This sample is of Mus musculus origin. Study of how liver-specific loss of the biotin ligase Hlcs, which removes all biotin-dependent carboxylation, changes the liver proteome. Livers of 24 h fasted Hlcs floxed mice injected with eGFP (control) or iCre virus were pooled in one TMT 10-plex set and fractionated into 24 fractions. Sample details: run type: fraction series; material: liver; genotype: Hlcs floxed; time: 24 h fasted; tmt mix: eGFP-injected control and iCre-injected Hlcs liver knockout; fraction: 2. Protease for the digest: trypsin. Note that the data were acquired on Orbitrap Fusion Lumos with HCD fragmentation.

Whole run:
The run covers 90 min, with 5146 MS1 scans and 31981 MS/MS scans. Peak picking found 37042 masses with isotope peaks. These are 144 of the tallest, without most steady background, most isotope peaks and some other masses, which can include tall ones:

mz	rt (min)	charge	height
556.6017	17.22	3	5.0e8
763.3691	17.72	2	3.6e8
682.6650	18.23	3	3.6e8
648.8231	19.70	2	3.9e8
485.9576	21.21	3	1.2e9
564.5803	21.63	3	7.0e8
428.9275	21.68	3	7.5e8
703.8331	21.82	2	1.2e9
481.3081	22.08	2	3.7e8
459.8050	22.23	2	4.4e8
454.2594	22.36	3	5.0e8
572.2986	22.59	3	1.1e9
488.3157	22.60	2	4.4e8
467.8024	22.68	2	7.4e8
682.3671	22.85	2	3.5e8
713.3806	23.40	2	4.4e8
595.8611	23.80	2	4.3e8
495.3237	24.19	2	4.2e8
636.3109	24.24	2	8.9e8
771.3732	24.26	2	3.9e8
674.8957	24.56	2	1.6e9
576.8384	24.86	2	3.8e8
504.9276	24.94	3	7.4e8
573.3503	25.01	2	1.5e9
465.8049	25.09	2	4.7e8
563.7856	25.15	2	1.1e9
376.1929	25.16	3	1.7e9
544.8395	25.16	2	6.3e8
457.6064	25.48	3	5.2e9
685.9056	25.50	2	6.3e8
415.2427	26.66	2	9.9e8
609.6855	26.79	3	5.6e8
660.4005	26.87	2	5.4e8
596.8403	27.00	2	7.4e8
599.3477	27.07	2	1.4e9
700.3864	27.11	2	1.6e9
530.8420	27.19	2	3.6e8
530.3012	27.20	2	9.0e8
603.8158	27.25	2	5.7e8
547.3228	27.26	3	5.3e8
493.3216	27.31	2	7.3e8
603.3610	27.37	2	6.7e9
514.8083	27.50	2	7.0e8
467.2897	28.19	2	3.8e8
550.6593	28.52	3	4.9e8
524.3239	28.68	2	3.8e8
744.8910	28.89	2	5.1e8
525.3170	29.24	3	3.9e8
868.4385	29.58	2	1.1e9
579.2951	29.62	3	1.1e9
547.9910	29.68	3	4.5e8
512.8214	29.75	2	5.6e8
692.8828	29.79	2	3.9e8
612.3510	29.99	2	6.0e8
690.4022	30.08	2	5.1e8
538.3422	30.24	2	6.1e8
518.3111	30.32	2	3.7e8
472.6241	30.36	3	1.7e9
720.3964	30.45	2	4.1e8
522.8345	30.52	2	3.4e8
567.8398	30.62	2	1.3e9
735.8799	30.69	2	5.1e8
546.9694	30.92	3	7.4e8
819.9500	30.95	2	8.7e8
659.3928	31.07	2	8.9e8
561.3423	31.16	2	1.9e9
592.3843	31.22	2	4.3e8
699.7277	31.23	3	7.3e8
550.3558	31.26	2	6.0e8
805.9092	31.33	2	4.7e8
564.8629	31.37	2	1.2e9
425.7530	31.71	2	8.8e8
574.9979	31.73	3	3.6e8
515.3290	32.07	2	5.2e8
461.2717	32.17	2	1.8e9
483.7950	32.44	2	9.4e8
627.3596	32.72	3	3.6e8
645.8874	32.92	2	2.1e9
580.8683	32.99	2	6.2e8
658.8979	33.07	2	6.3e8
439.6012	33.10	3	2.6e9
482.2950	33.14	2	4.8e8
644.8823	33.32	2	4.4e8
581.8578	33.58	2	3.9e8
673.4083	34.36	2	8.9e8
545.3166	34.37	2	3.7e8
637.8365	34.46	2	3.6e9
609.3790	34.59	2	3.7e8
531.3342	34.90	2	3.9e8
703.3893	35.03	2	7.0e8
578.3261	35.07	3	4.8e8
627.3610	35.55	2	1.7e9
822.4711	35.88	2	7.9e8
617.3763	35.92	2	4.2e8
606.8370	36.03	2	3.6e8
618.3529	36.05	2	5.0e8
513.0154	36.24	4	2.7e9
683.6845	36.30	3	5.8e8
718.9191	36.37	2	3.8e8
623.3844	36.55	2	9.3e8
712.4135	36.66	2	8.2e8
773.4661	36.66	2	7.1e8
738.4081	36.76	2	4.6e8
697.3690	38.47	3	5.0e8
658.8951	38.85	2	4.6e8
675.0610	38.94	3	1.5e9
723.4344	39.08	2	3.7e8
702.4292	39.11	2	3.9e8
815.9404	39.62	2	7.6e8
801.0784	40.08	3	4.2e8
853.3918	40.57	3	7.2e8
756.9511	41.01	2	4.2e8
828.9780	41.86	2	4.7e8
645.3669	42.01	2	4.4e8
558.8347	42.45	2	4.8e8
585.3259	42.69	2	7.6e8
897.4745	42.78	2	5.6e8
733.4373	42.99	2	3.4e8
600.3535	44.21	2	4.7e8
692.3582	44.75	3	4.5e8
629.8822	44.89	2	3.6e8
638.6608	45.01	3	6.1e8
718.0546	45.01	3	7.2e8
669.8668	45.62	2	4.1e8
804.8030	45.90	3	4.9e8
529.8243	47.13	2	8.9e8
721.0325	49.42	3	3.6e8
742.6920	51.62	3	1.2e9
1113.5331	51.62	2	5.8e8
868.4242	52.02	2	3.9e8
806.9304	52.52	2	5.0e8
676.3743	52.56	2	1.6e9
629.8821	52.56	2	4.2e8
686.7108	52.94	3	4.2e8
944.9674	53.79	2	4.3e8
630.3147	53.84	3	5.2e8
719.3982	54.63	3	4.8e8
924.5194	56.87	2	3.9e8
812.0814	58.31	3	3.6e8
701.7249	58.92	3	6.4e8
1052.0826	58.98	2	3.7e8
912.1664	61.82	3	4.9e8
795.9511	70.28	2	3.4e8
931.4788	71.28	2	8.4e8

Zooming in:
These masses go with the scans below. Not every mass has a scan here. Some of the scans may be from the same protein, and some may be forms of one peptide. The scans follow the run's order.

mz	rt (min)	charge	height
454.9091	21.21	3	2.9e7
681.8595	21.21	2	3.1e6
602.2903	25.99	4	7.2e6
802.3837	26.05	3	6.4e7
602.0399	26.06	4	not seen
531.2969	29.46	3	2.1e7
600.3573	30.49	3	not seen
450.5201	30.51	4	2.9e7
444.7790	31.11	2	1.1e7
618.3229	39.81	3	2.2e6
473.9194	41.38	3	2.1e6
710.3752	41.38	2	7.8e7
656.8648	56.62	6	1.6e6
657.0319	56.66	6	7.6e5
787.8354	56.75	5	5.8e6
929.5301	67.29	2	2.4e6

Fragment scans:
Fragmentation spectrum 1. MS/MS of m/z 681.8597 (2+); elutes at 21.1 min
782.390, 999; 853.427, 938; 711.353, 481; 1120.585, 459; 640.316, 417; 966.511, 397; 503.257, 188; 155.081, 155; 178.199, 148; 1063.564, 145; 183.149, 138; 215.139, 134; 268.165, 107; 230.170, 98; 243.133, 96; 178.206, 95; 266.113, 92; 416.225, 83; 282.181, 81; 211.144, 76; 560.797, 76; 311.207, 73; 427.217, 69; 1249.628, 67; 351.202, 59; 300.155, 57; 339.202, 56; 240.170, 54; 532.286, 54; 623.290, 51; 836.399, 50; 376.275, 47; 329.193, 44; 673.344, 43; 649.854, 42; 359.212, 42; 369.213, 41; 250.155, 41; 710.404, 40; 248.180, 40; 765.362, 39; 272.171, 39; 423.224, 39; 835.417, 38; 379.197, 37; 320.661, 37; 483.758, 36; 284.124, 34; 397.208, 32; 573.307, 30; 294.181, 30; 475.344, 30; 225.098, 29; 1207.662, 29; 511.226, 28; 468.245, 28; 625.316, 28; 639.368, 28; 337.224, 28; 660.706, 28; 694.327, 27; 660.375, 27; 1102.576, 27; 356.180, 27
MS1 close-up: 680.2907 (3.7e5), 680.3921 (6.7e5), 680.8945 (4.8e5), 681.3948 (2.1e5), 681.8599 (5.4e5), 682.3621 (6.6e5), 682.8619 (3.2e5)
Ranked matches:
1. LEGPLAAAHSSGPR (prob. 99%)
Protein: Aspartate dehydrogenase domain-containing protein (Aspdh, Q9DCQ2)
Explained peaks:
272.171 → y2
329.193 → y3
416.225 → y4
503.257 → y5
640.316 → y6
711.353 → y7
356.180 → y7^2
782.390 → y8
853.427 → y9
427.217 → y9^2
966.511 → y10
483.758 → y10^2
1063.564 → y11
532.286 → y11^2
1120.585 → y12
560.797 → y12^2
1249.628 → y13
625.316 → y13^2
243.133 → b2
300.155 → b3
397.208 → b4
623.290 → y6-NH3
694.327 → y7-NH3
765.362 → y8-NH3
835.417 → y9-H2O
836.399 → y9-NH3
1102.576 → y12-H2O
379.197 → b4-H2O
215.139 → a2
369.213 → a4
673.344 → precursor-NH3^2
155.081 → int GP
183.149 → int PL-CO
211.144 → int PL
225.098 → int HS
266.113 → int EGP-H2O
268.165 → int GPL
282.181 → int PLA
284.124 → int EGP
339.202 → int GPLA

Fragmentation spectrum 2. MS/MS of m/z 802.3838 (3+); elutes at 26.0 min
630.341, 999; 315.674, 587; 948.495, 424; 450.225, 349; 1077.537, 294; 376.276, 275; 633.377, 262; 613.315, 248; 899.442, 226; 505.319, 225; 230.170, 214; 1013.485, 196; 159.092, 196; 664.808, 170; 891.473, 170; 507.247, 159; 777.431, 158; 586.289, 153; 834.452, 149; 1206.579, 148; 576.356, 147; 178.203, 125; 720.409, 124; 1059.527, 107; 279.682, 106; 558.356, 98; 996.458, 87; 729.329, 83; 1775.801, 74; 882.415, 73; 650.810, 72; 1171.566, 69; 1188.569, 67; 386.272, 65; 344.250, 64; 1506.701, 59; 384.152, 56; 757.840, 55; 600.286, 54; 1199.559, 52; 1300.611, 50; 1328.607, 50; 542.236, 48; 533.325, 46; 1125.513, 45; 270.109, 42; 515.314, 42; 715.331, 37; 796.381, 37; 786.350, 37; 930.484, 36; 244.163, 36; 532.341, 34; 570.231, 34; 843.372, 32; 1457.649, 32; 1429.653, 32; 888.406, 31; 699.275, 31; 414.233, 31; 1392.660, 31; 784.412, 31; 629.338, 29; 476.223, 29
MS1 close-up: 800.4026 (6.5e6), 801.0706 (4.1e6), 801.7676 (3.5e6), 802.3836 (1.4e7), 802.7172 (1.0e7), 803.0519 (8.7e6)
Ranked matches:
1. [TMT6plex]-REDPGDNWEEGGGGSGAEK[TMT6plex] (prob. 99%)
Protein: Protein CDV3 (Cdv3, Q4VAA2)
Explained peaks:
376.276 → y1
505.319 → y2
576.356 → y3
633.377 → y4
720.409 → y5
777.431 → y6
834.452 → y7
891.473 → y8
948.495 → y9
1077.537 → y10
1206.579 → y11
1392.660 → y12
1506.701 → y13
1775.801 → y16
888.406 → y16^2
386.272 → b1
515.314 → b2
630.341 → b3
315.674 → b3^2
784.412 → b5
899.442 → b6
450.225 → b6^2
1013.485 → b7
507.247 → b7^2
1199.559 → b8
600.286 → b8^2
1328.607 → b9
664.808 → b9^2
1457.649 → b10
729.329 → b10^2
757.840 → b11^2
786.350 → b12^2
843.372 → b14^2
930.484 → y9-H2O
1059.527 → y10-H2O
1188.569 → y11-H2O
613.315 → b3-NH3
882.415 → b6-NH3
996.458 → b7-NH3
1171.566 → a8
1300.611 → a9
1429.653 → a10
796.381 → precursor-H2O^3
270.109 → int DPG
384.152 → int PGDN
570.231 → int PGDNW
699.275 → int PGDNWE
159.092 → immonium W
230.170 → whole tag

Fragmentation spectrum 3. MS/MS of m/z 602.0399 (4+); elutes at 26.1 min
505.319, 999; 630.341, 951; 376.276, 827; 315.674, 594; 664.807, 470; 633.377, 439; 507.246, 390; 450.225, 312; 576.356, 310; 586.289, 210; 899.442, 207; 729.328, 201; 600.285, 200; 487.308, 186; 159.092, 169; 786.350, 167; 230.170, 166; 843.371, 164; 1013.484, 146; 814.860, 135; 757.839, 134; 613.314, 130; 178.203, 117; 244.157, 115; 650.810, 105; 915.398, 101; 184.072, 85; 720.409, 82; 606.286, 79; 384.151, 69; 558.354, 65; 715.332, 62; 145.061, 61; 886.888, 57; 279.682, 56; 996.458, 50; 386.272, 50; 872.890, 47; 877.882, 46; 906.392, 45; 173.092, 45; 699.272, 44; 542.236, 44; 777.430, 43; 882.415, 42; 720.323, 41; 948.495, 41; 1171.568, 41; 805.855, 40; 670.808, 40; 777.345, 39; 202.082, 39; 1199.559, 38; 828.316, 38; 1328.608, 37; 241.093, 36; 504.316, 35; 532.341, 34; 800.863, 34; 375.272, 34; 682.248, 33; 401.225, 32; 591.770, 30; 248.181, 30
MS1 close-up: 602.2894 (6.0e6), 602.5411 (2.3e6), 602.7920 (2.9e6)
Same neutral mass as scan 2, in a different charge state and at about the same time. The peaks in common include scan 2's b14^2, y1, y2, y3, y4, y5, y6 and y9.
Ranked matches:
1. [TMT6plex]-REDPGDNWEEGGGGSGAEK[TMT6plex] (prob. 99%)
Protein: Protein CDV3 (Cdv3, Q4VAA2)
Explained peaks:
376.276 → y1
505.319 → y2
576.356 → y3
633.377 → y4
720.409 → y5
777.430 → y6
948.495 → y9
386.272 → b1
630.341 → b3
315.674 → b3^2
899.442 → b6
450.225 → b6^2
1013.484 → b7
507.246 → b7^2
1199.559 → b8
600.285 → b8^2
1328.608 → b9
664.807 → b9^2
729.328 → b10^2
757.839 → b11^2
786.350 → b12^2
814.860 → b13^2
843.371 → b14^2
886.888 → b15^2
915.398 → b16^2
487.308 → y2-H2O
244.157 → y2-H2O^2
613.314 → b3-NH3
882.415 → b6-NH3
996.458 → b7-NH3
591.770 → b8-NH3^2
720.323 → b10-H2O^2
777.345 → b12-H2O^2
805.855 → b13-H2O^2
877.882 → b15-H2O^2
906.392 → b16-H2O^2
1171.568 → a8
145.061 → int GS
184.072 → int GGS-H2O
202.082 → int GGS
384.151 → int PGDN
699.272 → int PGDNWE
159.092 → immonium W
230.170 → whole tag

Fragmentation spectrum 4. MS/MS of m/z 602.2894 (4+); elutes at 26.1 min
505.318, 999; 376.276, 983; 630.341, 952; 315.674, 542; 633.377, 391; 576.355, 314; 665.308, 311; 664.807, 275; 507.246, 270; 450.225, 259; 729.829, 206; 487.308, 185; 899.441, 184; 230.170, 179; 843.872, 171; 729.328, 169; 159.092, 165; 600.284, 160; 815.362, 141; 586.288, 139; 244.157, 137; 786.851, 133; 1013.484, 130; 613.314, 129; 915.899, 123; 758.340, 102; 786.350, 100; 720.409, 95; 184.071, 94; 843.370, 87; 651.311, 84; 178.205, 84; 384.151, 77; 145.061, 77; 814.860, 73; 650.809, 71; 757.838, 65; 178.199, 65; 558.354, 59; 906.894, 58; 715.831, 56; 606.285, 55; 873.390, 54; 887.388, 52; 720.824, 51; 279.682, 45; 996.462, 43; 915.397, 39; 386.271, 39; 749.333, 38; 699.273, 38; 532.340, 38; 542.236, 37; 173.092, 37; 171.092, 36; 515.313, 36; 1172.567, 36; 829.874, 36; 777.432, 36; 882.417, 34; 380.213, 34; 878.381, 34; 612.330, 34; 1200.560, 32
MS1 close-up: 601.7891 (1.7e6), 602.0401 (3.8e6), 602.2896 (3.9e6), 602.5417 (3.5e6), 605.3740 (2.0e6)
Ranked matches:
1. [TMT6plex]-REDPGDNWEEGGGGSGAEK[TMT6plex] as its M+1 isotope (prob. 99%)
Protein: Protein CDV3 (Cdv3, Q4VAA2)
Explained peaks:
376.276 → y1
505.318 → y2
576.355 → y3
633.377 → y4
720.409 → y5
777.432 → y6
386.271 → b1
515.313 → b2
630.341 → b3
315.674 → b3^2
899.441 → b6
450.225 → b6^2
1013.484 → b7
507.246 → b7^2
600.284 → b8^2
664.807 → b9^2
729.328 → b10^2
757.838 → b11^2
786.350 → b12^2
814.860 → b13^2
843.370 → b14^2
915.397 → b16^2
487.308 → y2-H2O
244.157 → y2-H2O^2
380.213 → y6-H2O^2
612.330 → b3-H2O
613.314 → b3-NH3
882.417 → b6-NH3
996.462 → b7-NH3
878.381 → b15-NH3^2
145.061 → int GS
384.151 → int PGDN
699.273 → int PGDNWE
159.092 → immonium W
230.170 → whole tag
665.308 → b9^2 isotope
729.829 → b10^2 isotope
758.340 → b11^2 isotope
786.851 → b12^2 isotope
815.362 → b13^2 isotope
843.872 → b14^2 isotope
915.899 → b16^2 isotope

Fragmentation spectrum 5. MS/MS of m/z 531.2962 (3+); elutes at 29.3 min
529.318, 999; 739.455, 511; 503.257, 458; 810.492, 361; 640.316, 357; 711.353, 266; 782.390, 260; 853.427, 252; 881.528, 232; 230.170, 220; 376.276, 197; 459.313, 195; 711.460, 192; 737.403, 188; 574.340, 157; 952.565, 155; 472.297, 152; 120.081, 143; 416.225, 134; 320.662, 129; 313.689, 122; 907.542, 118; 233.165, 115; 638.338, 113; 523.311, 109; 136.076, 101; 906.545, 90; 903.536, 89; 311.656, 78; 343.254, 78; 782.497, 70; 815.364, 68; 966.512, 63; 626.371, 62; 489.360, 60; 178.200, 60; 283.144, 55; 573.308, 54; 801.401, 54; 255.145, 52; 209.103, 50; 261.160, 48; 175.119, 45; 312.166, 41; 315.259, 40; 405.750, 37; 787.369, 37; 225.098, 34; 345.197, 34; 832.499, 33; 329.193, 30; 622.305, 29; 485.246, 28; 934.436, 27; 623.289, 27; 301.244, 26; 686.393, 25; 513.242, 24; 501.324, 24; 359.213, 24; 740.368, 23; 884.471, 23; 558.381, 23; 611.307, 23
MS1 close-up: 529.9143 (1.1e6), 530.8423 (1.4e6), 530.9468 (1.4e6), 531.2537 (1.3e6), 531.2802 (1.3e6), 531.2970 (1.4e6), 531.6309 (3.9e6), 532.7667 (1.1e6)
Against scan 1, the neutral mass is about 229.16 Da heavier. The peaks in common include that scan's y3, y4, y5, y6, y7, y8, y9 and y10. Moved by the same mass: scan 1's b2 to 472.297, b3 to 529.318, b4 to 626.371.
Ranked matches:
1. [TMT6plex]-LEGPLAAAHSSGPR (prob. 99%)
Protein: Aspartate dehydrogenase domain-containing protein (Aspdh, Q9DCQ2)
Explained peaks:
175.119 → y1
329.193 → y3
416.225 → y4
503.257 → y5
640.316 → y6
320.662 → y6^2
711.353 → y7
782.390 → y8
853.427 → y9
966.512 → y10
343.254 → b1
472.297 → b2
529.318 → b3
626.371 → b4
739.455 → b5
810.492 → b6
881.528 → b7
952.565 → b8
255.145 → y2-NH3
312.166 → y3-NH3
485.246 → y5-H2O
622.305 → y6-H2O
623.289 → y6-NH3
311.656 → y6-H2O^2
315.259 → a1
501.324 → a3
711.460 → a5
782.497 → a6
209.103 → int AH
225.098 → int HS
230.170 → whole tag

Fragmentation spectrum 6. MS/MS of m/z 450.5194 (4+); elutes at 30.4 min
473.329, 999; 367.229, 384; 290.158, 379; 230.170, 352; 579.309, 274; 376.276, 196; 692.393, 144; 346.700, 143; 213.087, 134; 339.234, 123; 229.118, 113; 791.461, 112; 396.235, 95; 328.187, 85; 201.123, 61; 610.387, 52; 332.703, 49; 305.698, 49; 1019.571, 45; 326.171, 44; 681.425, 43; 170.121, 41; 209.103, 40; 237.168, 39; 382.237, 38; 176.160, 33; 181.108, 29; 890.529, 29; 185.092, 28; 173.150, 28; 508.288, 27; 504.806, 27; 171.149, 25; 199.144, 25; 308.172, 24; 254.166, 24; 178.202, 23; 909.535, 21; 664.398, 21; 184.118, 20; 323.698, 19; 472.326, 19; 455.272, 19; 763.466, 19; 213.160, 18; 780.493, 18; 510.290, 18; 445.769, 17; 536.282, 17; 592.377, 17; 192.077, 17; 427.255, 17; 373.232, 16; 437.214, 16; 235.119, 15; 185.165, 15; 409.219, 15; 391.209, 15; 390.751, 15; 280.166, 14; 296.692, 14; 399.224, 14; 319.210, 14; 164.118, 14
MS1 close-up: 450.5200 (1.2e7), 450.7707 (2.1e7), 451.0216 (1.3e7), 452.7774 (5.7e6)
Ranked matches:
1. [TMT6plex]-HPDLVVEVAHPK[TMT6plex] (prob. 99%)
Protein: Aspartate dehydrogenase domain-containing protein (Aspdh, Q9DCQ2)
Explained peaks:
376.276 → y1
473.329 → y2
237.168 → y2^2
610.387 → y3
305.698 → y3^2
681.425 → y4
780.493 → y5
390.751 → y5^2
909.535 → y6
455.272 → y6^2
504.806 → y7^2
367.229 → b1
184.118 → b1^2
579.309 → b3
290.158 → b3^2
692.393 → b4
346.700 → b4^2
791.461 → b5
396.235 → b5^2
890.529 → b6
445.769 → b6^2
1019.571 → b7
510.290 → b7^2
592.377 → y3-H2O
664.398 → y4-NH3
332.703 → y4-NH3^2
763.466 → y5-NH3
382.237 → y5-NH3^2
339.234 → a1
171.149 → int VV-CO
181.108 → int AH-CO
185.092 → int PD-CO
185.165 → int LV-CO
199.144 → int VV
201.123 → int DL-CO
209.103 → int AH
213.087 → int PD
213.160 → int LV
229.118 → int DL
235.119 → int HP
308.172 → int VAH
326.171 → int PDL
328.187 → int DLV
399.224 → int VEVA
427.255 → int DLVV
437.214 → int EVAH
230.170 → whole tag

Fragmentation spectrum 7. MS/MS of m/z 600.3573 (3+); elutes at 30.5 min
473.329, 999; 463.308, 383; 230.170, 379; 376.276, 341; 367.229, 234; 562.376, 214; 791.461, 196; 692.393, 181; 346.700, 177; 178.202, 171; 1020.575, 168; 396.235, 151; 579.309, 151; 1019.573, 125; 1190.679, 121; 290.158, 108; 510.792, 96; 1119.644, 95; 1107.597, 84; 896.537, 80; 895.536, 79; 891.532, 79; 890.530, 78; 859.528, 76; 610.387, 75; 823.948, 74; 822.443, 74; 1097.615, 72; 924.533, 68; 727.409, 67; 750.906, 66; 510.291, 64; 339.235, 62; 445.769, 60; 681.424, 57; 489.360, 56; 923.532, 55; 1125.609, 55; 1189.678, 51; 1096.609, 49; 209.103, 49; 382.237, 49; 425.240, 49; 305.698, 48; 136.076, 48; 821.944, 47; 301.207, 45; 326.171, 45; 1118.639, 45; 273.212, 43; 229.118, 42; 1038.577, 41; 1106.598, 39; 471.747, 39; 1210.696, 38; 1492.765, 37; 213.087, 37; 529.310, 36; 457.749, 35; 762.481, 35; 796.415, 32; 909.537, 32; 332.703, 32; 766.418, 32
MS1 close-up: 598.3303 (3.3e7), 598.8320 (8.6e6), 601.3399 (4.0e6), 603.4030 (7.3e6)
The same neutral mass as scan 6, in a different charge state and at about the same time. The peaks in common include that scan's b7, b7^2, y1, y2, y3, y3^2, y4 and y6.
Ranked matches:
1. [TMT6plex]-HPDLVVEVAHPK[TMT6plex] (prob. 99%)
Protein: Aspartate dehydrogenase domain-containing protein (Aspdh, Q9DCQ2)
Explained peaks:
376.276 → y1
473.329 → y2
610.387 → y3
305.698 → y3^2
681.424 → y4
909.537 → y6
367.229 → b1
579.309 → b3
290.158 → b3^2
692.393 → b4
346.700 → b4^2
791.461 → b5
396.235 → b5^2
890.530 → b6
445.769 → b6^2
1019.573 → b7
510.291 → b7^2
1118.639 → b8
1189.678 → b9
332.703 → y4-NH3^2
382.237 → y5-NH3^2
891.532 → y6-H2O
339.235 → a1
209.103 → int AH
213.087 → int PD
229.118 → int DL
326.171 → int PDL
425.240 → int PDLV
230.170 → whole tag

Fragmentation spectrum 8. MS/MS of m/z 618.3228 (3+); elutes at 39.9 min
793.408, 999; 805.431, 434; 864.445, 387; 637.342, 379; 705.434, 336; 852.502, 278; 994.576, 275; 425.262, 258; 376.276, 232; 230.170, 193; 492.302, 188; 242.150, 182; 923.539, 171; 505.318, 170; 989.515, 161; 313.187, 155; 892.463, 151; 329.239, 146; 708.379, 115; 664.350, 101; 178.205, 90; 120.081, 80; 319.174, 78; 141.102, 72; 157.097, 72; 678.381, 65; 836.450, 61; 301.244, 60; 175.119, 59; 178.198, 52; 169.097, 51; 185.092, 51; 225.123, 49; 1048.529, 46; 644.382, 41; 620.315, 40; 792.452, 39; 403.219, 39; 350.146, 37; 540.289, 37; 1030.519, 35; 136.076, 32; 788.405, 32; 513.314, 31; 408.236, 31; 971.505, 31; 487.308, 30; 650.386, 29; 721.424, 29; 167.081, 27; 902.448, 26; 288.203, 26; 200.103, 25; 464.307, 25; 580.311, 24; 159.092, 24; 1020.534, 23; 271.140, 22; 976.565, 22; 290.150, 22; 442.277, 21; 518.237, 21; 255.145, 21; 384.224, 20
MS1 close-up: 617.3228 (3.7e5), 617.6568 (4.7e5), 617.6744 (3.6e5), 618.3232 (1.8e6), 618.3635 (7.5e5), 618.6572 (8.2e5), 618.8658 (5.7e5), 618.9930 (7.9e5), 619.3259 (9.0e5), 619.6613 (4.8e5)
Ranked matches:
1. [TMT6plex]-VYWDAPSPAPDHIR (prob. 99%)
Protein: Ferric-chelate reductase 1 (FRRS1, Q8K385)
Explained peaks:
175.119 → y1
288.203 → y2
425.262 → y3
540.289 → y4
637.342 → y5
319.174 → y5^2
708.379 → y6
805.431 → y7
403.219 → y7^2
892.463 → y8
989.515 → y9
329.239 → b1
492.302 → b2
678.381 → b3
793.408 → b4
864.445 → b5
1048.529 → b7
408.236 → y3-NH3
620.315 → y5-NH3
788.405 → y7-NH3
971.505 → y9-H2O
1030.519 → b7-H2O
301.244 → a1
464.307 → a2
650.386 → a3
836.450 → a5
1020.534 → a7
141.102 → int AP-CO
157.097 → int PS-CO
167.081 → int PS-H2O
169.097 → int AP
185.092 → int PS
350.146 → int PDH
518.237 → int PAPDH
136.076 → immonium Y
159.092 → immonium W
230.170 → whole tag

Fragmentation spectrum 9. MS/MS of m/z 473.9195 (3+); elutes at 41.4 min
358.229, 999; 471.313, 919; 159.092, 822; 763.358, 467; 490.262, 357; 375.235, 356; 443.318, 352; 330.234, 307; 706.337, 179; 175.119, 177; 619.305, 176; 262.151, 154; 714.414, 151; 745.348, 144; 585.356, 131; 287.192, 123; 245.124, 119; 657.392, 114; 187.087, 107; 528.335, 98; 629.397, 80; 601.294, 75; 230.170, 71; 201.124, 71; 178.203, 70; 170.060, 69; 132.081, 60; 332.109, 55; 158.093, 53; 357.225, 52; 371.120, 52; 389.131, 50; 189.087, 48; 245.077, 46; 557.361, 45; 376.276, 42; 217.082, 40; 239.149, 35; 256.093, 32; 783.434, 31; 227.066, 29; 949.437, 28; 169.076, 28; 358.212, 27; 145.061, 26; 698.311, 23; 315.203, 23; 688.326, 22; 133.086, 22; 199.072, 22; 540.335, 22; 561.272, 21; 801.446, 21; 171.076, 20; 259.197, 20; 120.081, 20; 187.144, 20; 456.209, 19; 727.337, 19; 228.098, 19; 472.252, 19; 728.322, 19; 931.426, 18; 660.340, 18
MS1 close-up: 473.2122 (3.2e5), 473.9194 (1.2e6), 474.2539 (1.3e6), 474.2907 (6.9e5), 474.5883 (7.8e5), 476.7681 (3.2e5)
Ranked matches:
1. [TMT6plex]-GALWGSEDISR (prob. 99%)
Protein: Aspartate dehydrogenase domain-containing protein (Aspdh, Q9DCQ2)
Explained peaks:
175.119 → y1
262.151 → y2
375.235 → y3
490.262 → y4
619.305 → y5
706.337 → y6
763.358 → y7
949.437 → y8
287.192 → b1
358.229 → b2
471.313 → b3
657.392 → b4
714.414 → b5
801.446 → b6
158.093 → y1-NH3
245.124 → y2-NH3
357.225 → y3-H2O
358.212 → y3-NH3
472.252 → y4-H2O
601.294 → y5-H2O
688.326 → y6-H2O
745.348 → y7-H2O
931.426 → y8-H2O
783.434 → b6-H2O
259.197 → a1
330.234 → a2
443.318 → a3
629.397 → a4
145.061 → int GS
189.087 → int SE-CO
199.072 → int SE-H2O
201.124 → int IS
217.082 → int SE
227.066 → int ED-H2O
245.077 → int ED
332.109 → int SED
389.131 → int GSED
159.092 → immonium W
230.170 → whole tag

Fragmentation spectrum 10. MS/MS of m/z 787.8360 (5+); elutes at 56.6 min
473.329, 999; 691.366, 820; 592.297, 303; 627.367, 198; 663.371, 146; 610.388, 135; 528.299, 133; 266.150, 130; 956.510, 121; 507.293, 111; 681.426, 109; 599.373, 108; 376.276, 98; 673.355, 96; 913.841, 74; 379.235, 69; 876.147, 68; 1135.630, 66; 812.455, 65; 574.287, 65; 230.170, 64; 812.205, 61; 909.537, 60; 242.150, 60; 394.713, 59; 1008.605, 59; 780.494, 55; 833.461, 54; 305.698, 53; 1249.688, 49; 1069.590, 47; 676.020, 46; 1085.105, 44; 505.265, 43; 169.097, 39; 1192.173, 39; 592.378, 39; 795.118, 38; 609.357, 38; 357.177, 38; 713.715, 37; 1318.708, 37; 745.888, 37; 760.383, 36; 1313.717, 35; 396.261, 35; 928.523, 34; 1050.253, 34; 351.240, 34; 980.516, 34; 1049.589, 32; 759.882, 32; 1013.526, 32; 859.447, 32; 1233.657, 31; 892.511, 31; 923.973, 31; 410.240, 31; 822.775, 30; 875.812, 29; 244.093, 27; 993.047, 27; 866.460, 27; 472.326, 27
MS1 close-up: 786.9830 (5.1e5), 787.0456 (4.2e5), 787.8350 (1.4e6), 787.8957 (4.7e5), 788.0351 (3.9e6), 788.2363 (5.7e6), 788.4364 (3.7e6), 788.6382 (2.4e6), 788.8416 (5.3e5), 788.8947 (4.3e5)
Relative to scan 7, the neutral mass is about 2136.09 Da heavier. Shared peaks include that scan's y1, y2, y3, y3^2, y4 and y6.
Ranked matches:
1. [TMT6plex]-M[Oxidation]AGSVPPALQLQDLTALEERHPDLVVEVAHPK[TMT6plex] (prob. 90%)
Protein: Aspartate dehydrogenase domain-containing protein (Aspdh, Q9DCQ2)
Explained peaks:
376.276 → y1
473.329 → y2
610.388 → y3
305.698 → y3^2
681.426 → y4
780.494 → y5
909.537 → y6
1008.605 → y7
875.812 → y21^3
505.265 → b3
592.297 → b4
691.366 → b5
956.510 → b8
1069.590 → b9
592.378 → y3-H2O
892.511 → y6-NH3
528.299 → b4-CH4SO
574.287 → b4-H2O
627.367 → b5-CH4SO
673.355 → b5-H2O
663.371 → a5
169.097 → int PA
242.150 → int LQ
244.093 → int QD
266.150 → int PPA
357.177 → int LQD
379.235 → int PPAL
410.240 → int PALQ
507.293 → int PPALQ
230.170 → whole tag
876.147 → y21^3 isotope

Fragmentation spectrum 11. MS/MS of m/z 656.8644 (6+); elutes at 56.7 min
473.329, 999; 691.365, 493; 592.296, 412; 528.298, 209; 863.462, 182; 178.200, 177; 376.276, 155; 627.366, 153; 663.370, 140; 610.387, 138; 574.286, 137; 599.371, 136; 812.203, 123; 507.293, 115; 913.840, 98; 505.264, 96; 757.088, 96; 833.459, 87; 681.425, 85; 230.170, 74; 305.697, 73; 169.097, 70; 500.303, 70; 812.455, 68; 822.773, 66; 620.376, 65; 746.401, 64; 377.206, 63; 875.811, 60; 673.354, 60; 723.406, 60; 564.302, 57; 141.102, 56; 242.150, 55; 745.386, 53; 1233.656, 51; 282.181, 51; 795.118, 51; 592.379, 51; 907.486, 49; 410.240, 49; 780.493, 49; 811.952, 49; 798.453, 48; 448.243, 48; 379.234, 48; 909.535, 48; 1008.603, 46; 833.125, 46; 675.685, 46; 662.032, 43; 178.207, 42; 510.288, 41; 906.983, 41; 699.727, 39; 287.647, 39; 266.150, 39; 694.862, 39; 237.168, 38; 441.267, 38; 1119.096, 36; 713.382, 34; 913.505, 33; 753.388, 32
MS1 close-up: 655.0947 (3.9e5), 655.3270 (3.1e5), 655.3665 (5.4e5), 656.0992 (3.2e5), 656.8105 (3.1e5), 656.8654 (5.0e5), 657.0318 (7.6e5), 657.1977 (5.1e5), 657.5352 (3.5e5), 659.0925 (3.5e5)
Ranked matches:
1. [TMT6plex]-M[Oxidation]AGSVPPALQLQDLTALEERHPDLVVEVAHPK[TMT6plex] as its M+1 isotope (prob. 99%)
Protein: Aspartate dehydrogenase domain-containing protein (Aspdh, Q9DCQ2)
Explained peaks:
376.276 → y1
473.329 → y2
237.168 → y2^2
610.387 → y3
305.697 → y3^2
681.425 → y4
780.493 → y5
909.535 → y6
1008.603 → y7
662.032 → y15^3
699.727 → y16^3
723.406 → y17^3
757.088 → y18^3
833.125 → y20^3
875.811 → y21^3
913.505 → y22^3
377.206 → b1
448.243 → b2
505.264 → b3
592.296 → b4
691.365 → b5
592.379 → y3-H2O
441.267 → b3-CH4SO
528.298 → b4-CH4SO
574.286 → b4-H2O
627.366 → b5-CH4SO
673.354 → b5-H2O
564.302 → a4
663.370 → a5
141.102 → int PA-CO
169.097 → int PA
242.150 → int LQ
266.150 → int PPA
282.181 → int PAL
379.234 → int PPAL
410.240 → int PALQ
507.293 → int PPALQ
620.376 → int PPALQL
230.170 → whole tag
833.459 → y20^3 isotope
913.840 → y22^3 isotope

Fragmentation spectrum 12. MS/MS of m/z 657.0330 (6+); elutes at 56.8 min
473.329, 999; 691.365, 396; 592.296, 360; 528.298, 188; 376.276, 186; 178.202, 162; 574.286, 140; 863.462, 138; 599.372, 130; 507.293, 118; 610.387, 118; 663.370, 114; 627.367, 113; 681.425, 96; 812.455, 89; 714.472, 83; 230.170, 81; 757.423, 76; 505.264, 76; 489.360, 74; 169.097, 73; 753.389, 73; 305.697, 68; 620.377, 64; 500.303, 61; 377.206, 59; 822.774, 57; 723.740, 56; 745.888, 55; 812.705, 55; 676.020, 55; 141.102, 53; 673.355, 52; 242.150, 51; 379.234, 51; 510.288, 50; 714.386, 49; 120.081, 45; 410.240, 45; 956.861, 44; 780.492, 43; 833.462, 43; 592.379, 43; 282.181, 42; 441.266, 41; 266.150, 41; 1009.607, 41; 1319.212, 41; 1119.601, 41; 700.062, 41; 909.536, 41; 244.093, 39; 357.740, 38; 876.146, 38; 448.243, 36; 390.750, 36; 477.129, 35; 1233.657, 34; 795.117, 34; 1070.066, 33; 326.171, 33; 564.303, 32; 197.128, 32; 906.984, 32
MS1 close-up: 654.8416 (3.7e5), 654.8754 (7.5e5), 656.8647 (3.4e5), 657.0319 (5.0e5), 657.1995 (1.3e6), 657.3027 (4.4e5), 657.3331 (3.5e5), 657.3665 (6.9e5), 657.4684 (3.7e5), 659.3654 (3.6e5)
Ranked matches:
1. [TMT6plex]-M[Oxidation]AGSVPPALQLQDLTALEERHPDLVVEVAHPK[TMT6plex] as its M+2 isotope (prob. 90%)
Protein: Aspartate dehydrogenase domain-containing protein (Aspdh, Q9DCQ2)
Explained peaks:
376.276 → y1
473.329 → y2
610.387 → y3
305.697 → y3^2
681.425 → y4
780.492 → y5
390.750 → y5^2
909.536 → y6
377.206 → b1
448.243 → b2
505.264 → b3
592.296 → b4
691.365 → b5
592.379 → y3-H2O
441.266 → b3-CH4SO
528.298 → b4-CH4SO
574.286 → b4-H2O
627.367 → b5-CH4SO
673.355 → b5-H2O
564.303 → a4
663.370 → a5
141.102 → int PA-CO
169.097 → int PA
197.128 → int VP
242.150 → int LQ
244.093 → int QD
266.150 → int PPA
282.181 → int PAL
326.171 → int PDL
379.234 → int PPAL
410.240 → int PALQ
507.293 → int PPALQ
620.377 → int PPALQL
230.170 → whole tag

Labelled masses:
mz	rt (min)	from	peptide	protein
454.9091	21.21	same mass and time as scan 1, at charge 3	LEGPLAAAHSSGPR	Aspdh
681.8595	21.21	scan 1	LEGPLAAAHSSGPR	Aspdh
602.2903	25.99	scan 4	[TMT6plex]-REDPGDNWEEGGGGSGAEK[TMT6plex] as its M+1 isotope	Cdv3
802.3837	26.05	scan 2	[TMT6plex]-REDPGDNWEEGGGGSGAEK[TMT6plex]	Cdv3
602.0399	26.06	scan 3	[TMT6plex]-REDPGDNWEEGGGGSGAEK[TMT6plex]	Cdv3
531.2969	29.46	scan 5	[TMT6plex]-LEGPLAAAHSSGPR	Aspdh
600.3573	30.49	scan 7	[TMT6plex]-HPDLVVEVAHPK[TMT6plex]	Aspdh
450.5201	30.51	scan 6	[TMT6plex]-HPDLVVEVAHPK[TMT6plex]	Aspdh
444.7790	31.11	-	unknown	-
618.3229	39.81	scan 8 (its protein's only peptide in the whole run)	[TMT6plex]-VYWDAPSPAPDHIR	FRRS1 (rests on one peptide)
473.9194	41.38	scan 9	[TMT6plex]-GALWGSEDISR	Aspdh
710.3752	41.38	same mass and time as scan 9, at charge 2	[TMT6plex]-GALWGSEDISR	Aspdh
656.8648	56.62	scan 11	[TMT6plex]-M[Oxidation]AGSVPPALQLQDLTALEERHPDLVVEVAHPK[TMT6plex] as its M+1 isotope	Aspdh
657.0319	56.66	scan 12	[TMT6plex]-M[Oxidation]AGSVPPALQLQDLTALEERHPDLVVEVAHPK[TMT6plex] as its M+2 isotope	Aspdh
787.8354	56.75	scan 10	[TMT6plex]-M[Oxidation]AGSVPPALQLQDLTALEERHPDLVVEVAHPK[TMT6plex]	Aspdh
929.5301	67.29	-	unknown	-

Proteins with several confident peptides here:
- Scans 1, 5, 6, 7, 9, 10, 11 and 12: 4 peptides of Aspartate dehydrogenase domain-containing protein (Aspdh, Q9DCQ2). These scans cover residues 51-82, 130-140 and 163-176 of its 287 residues.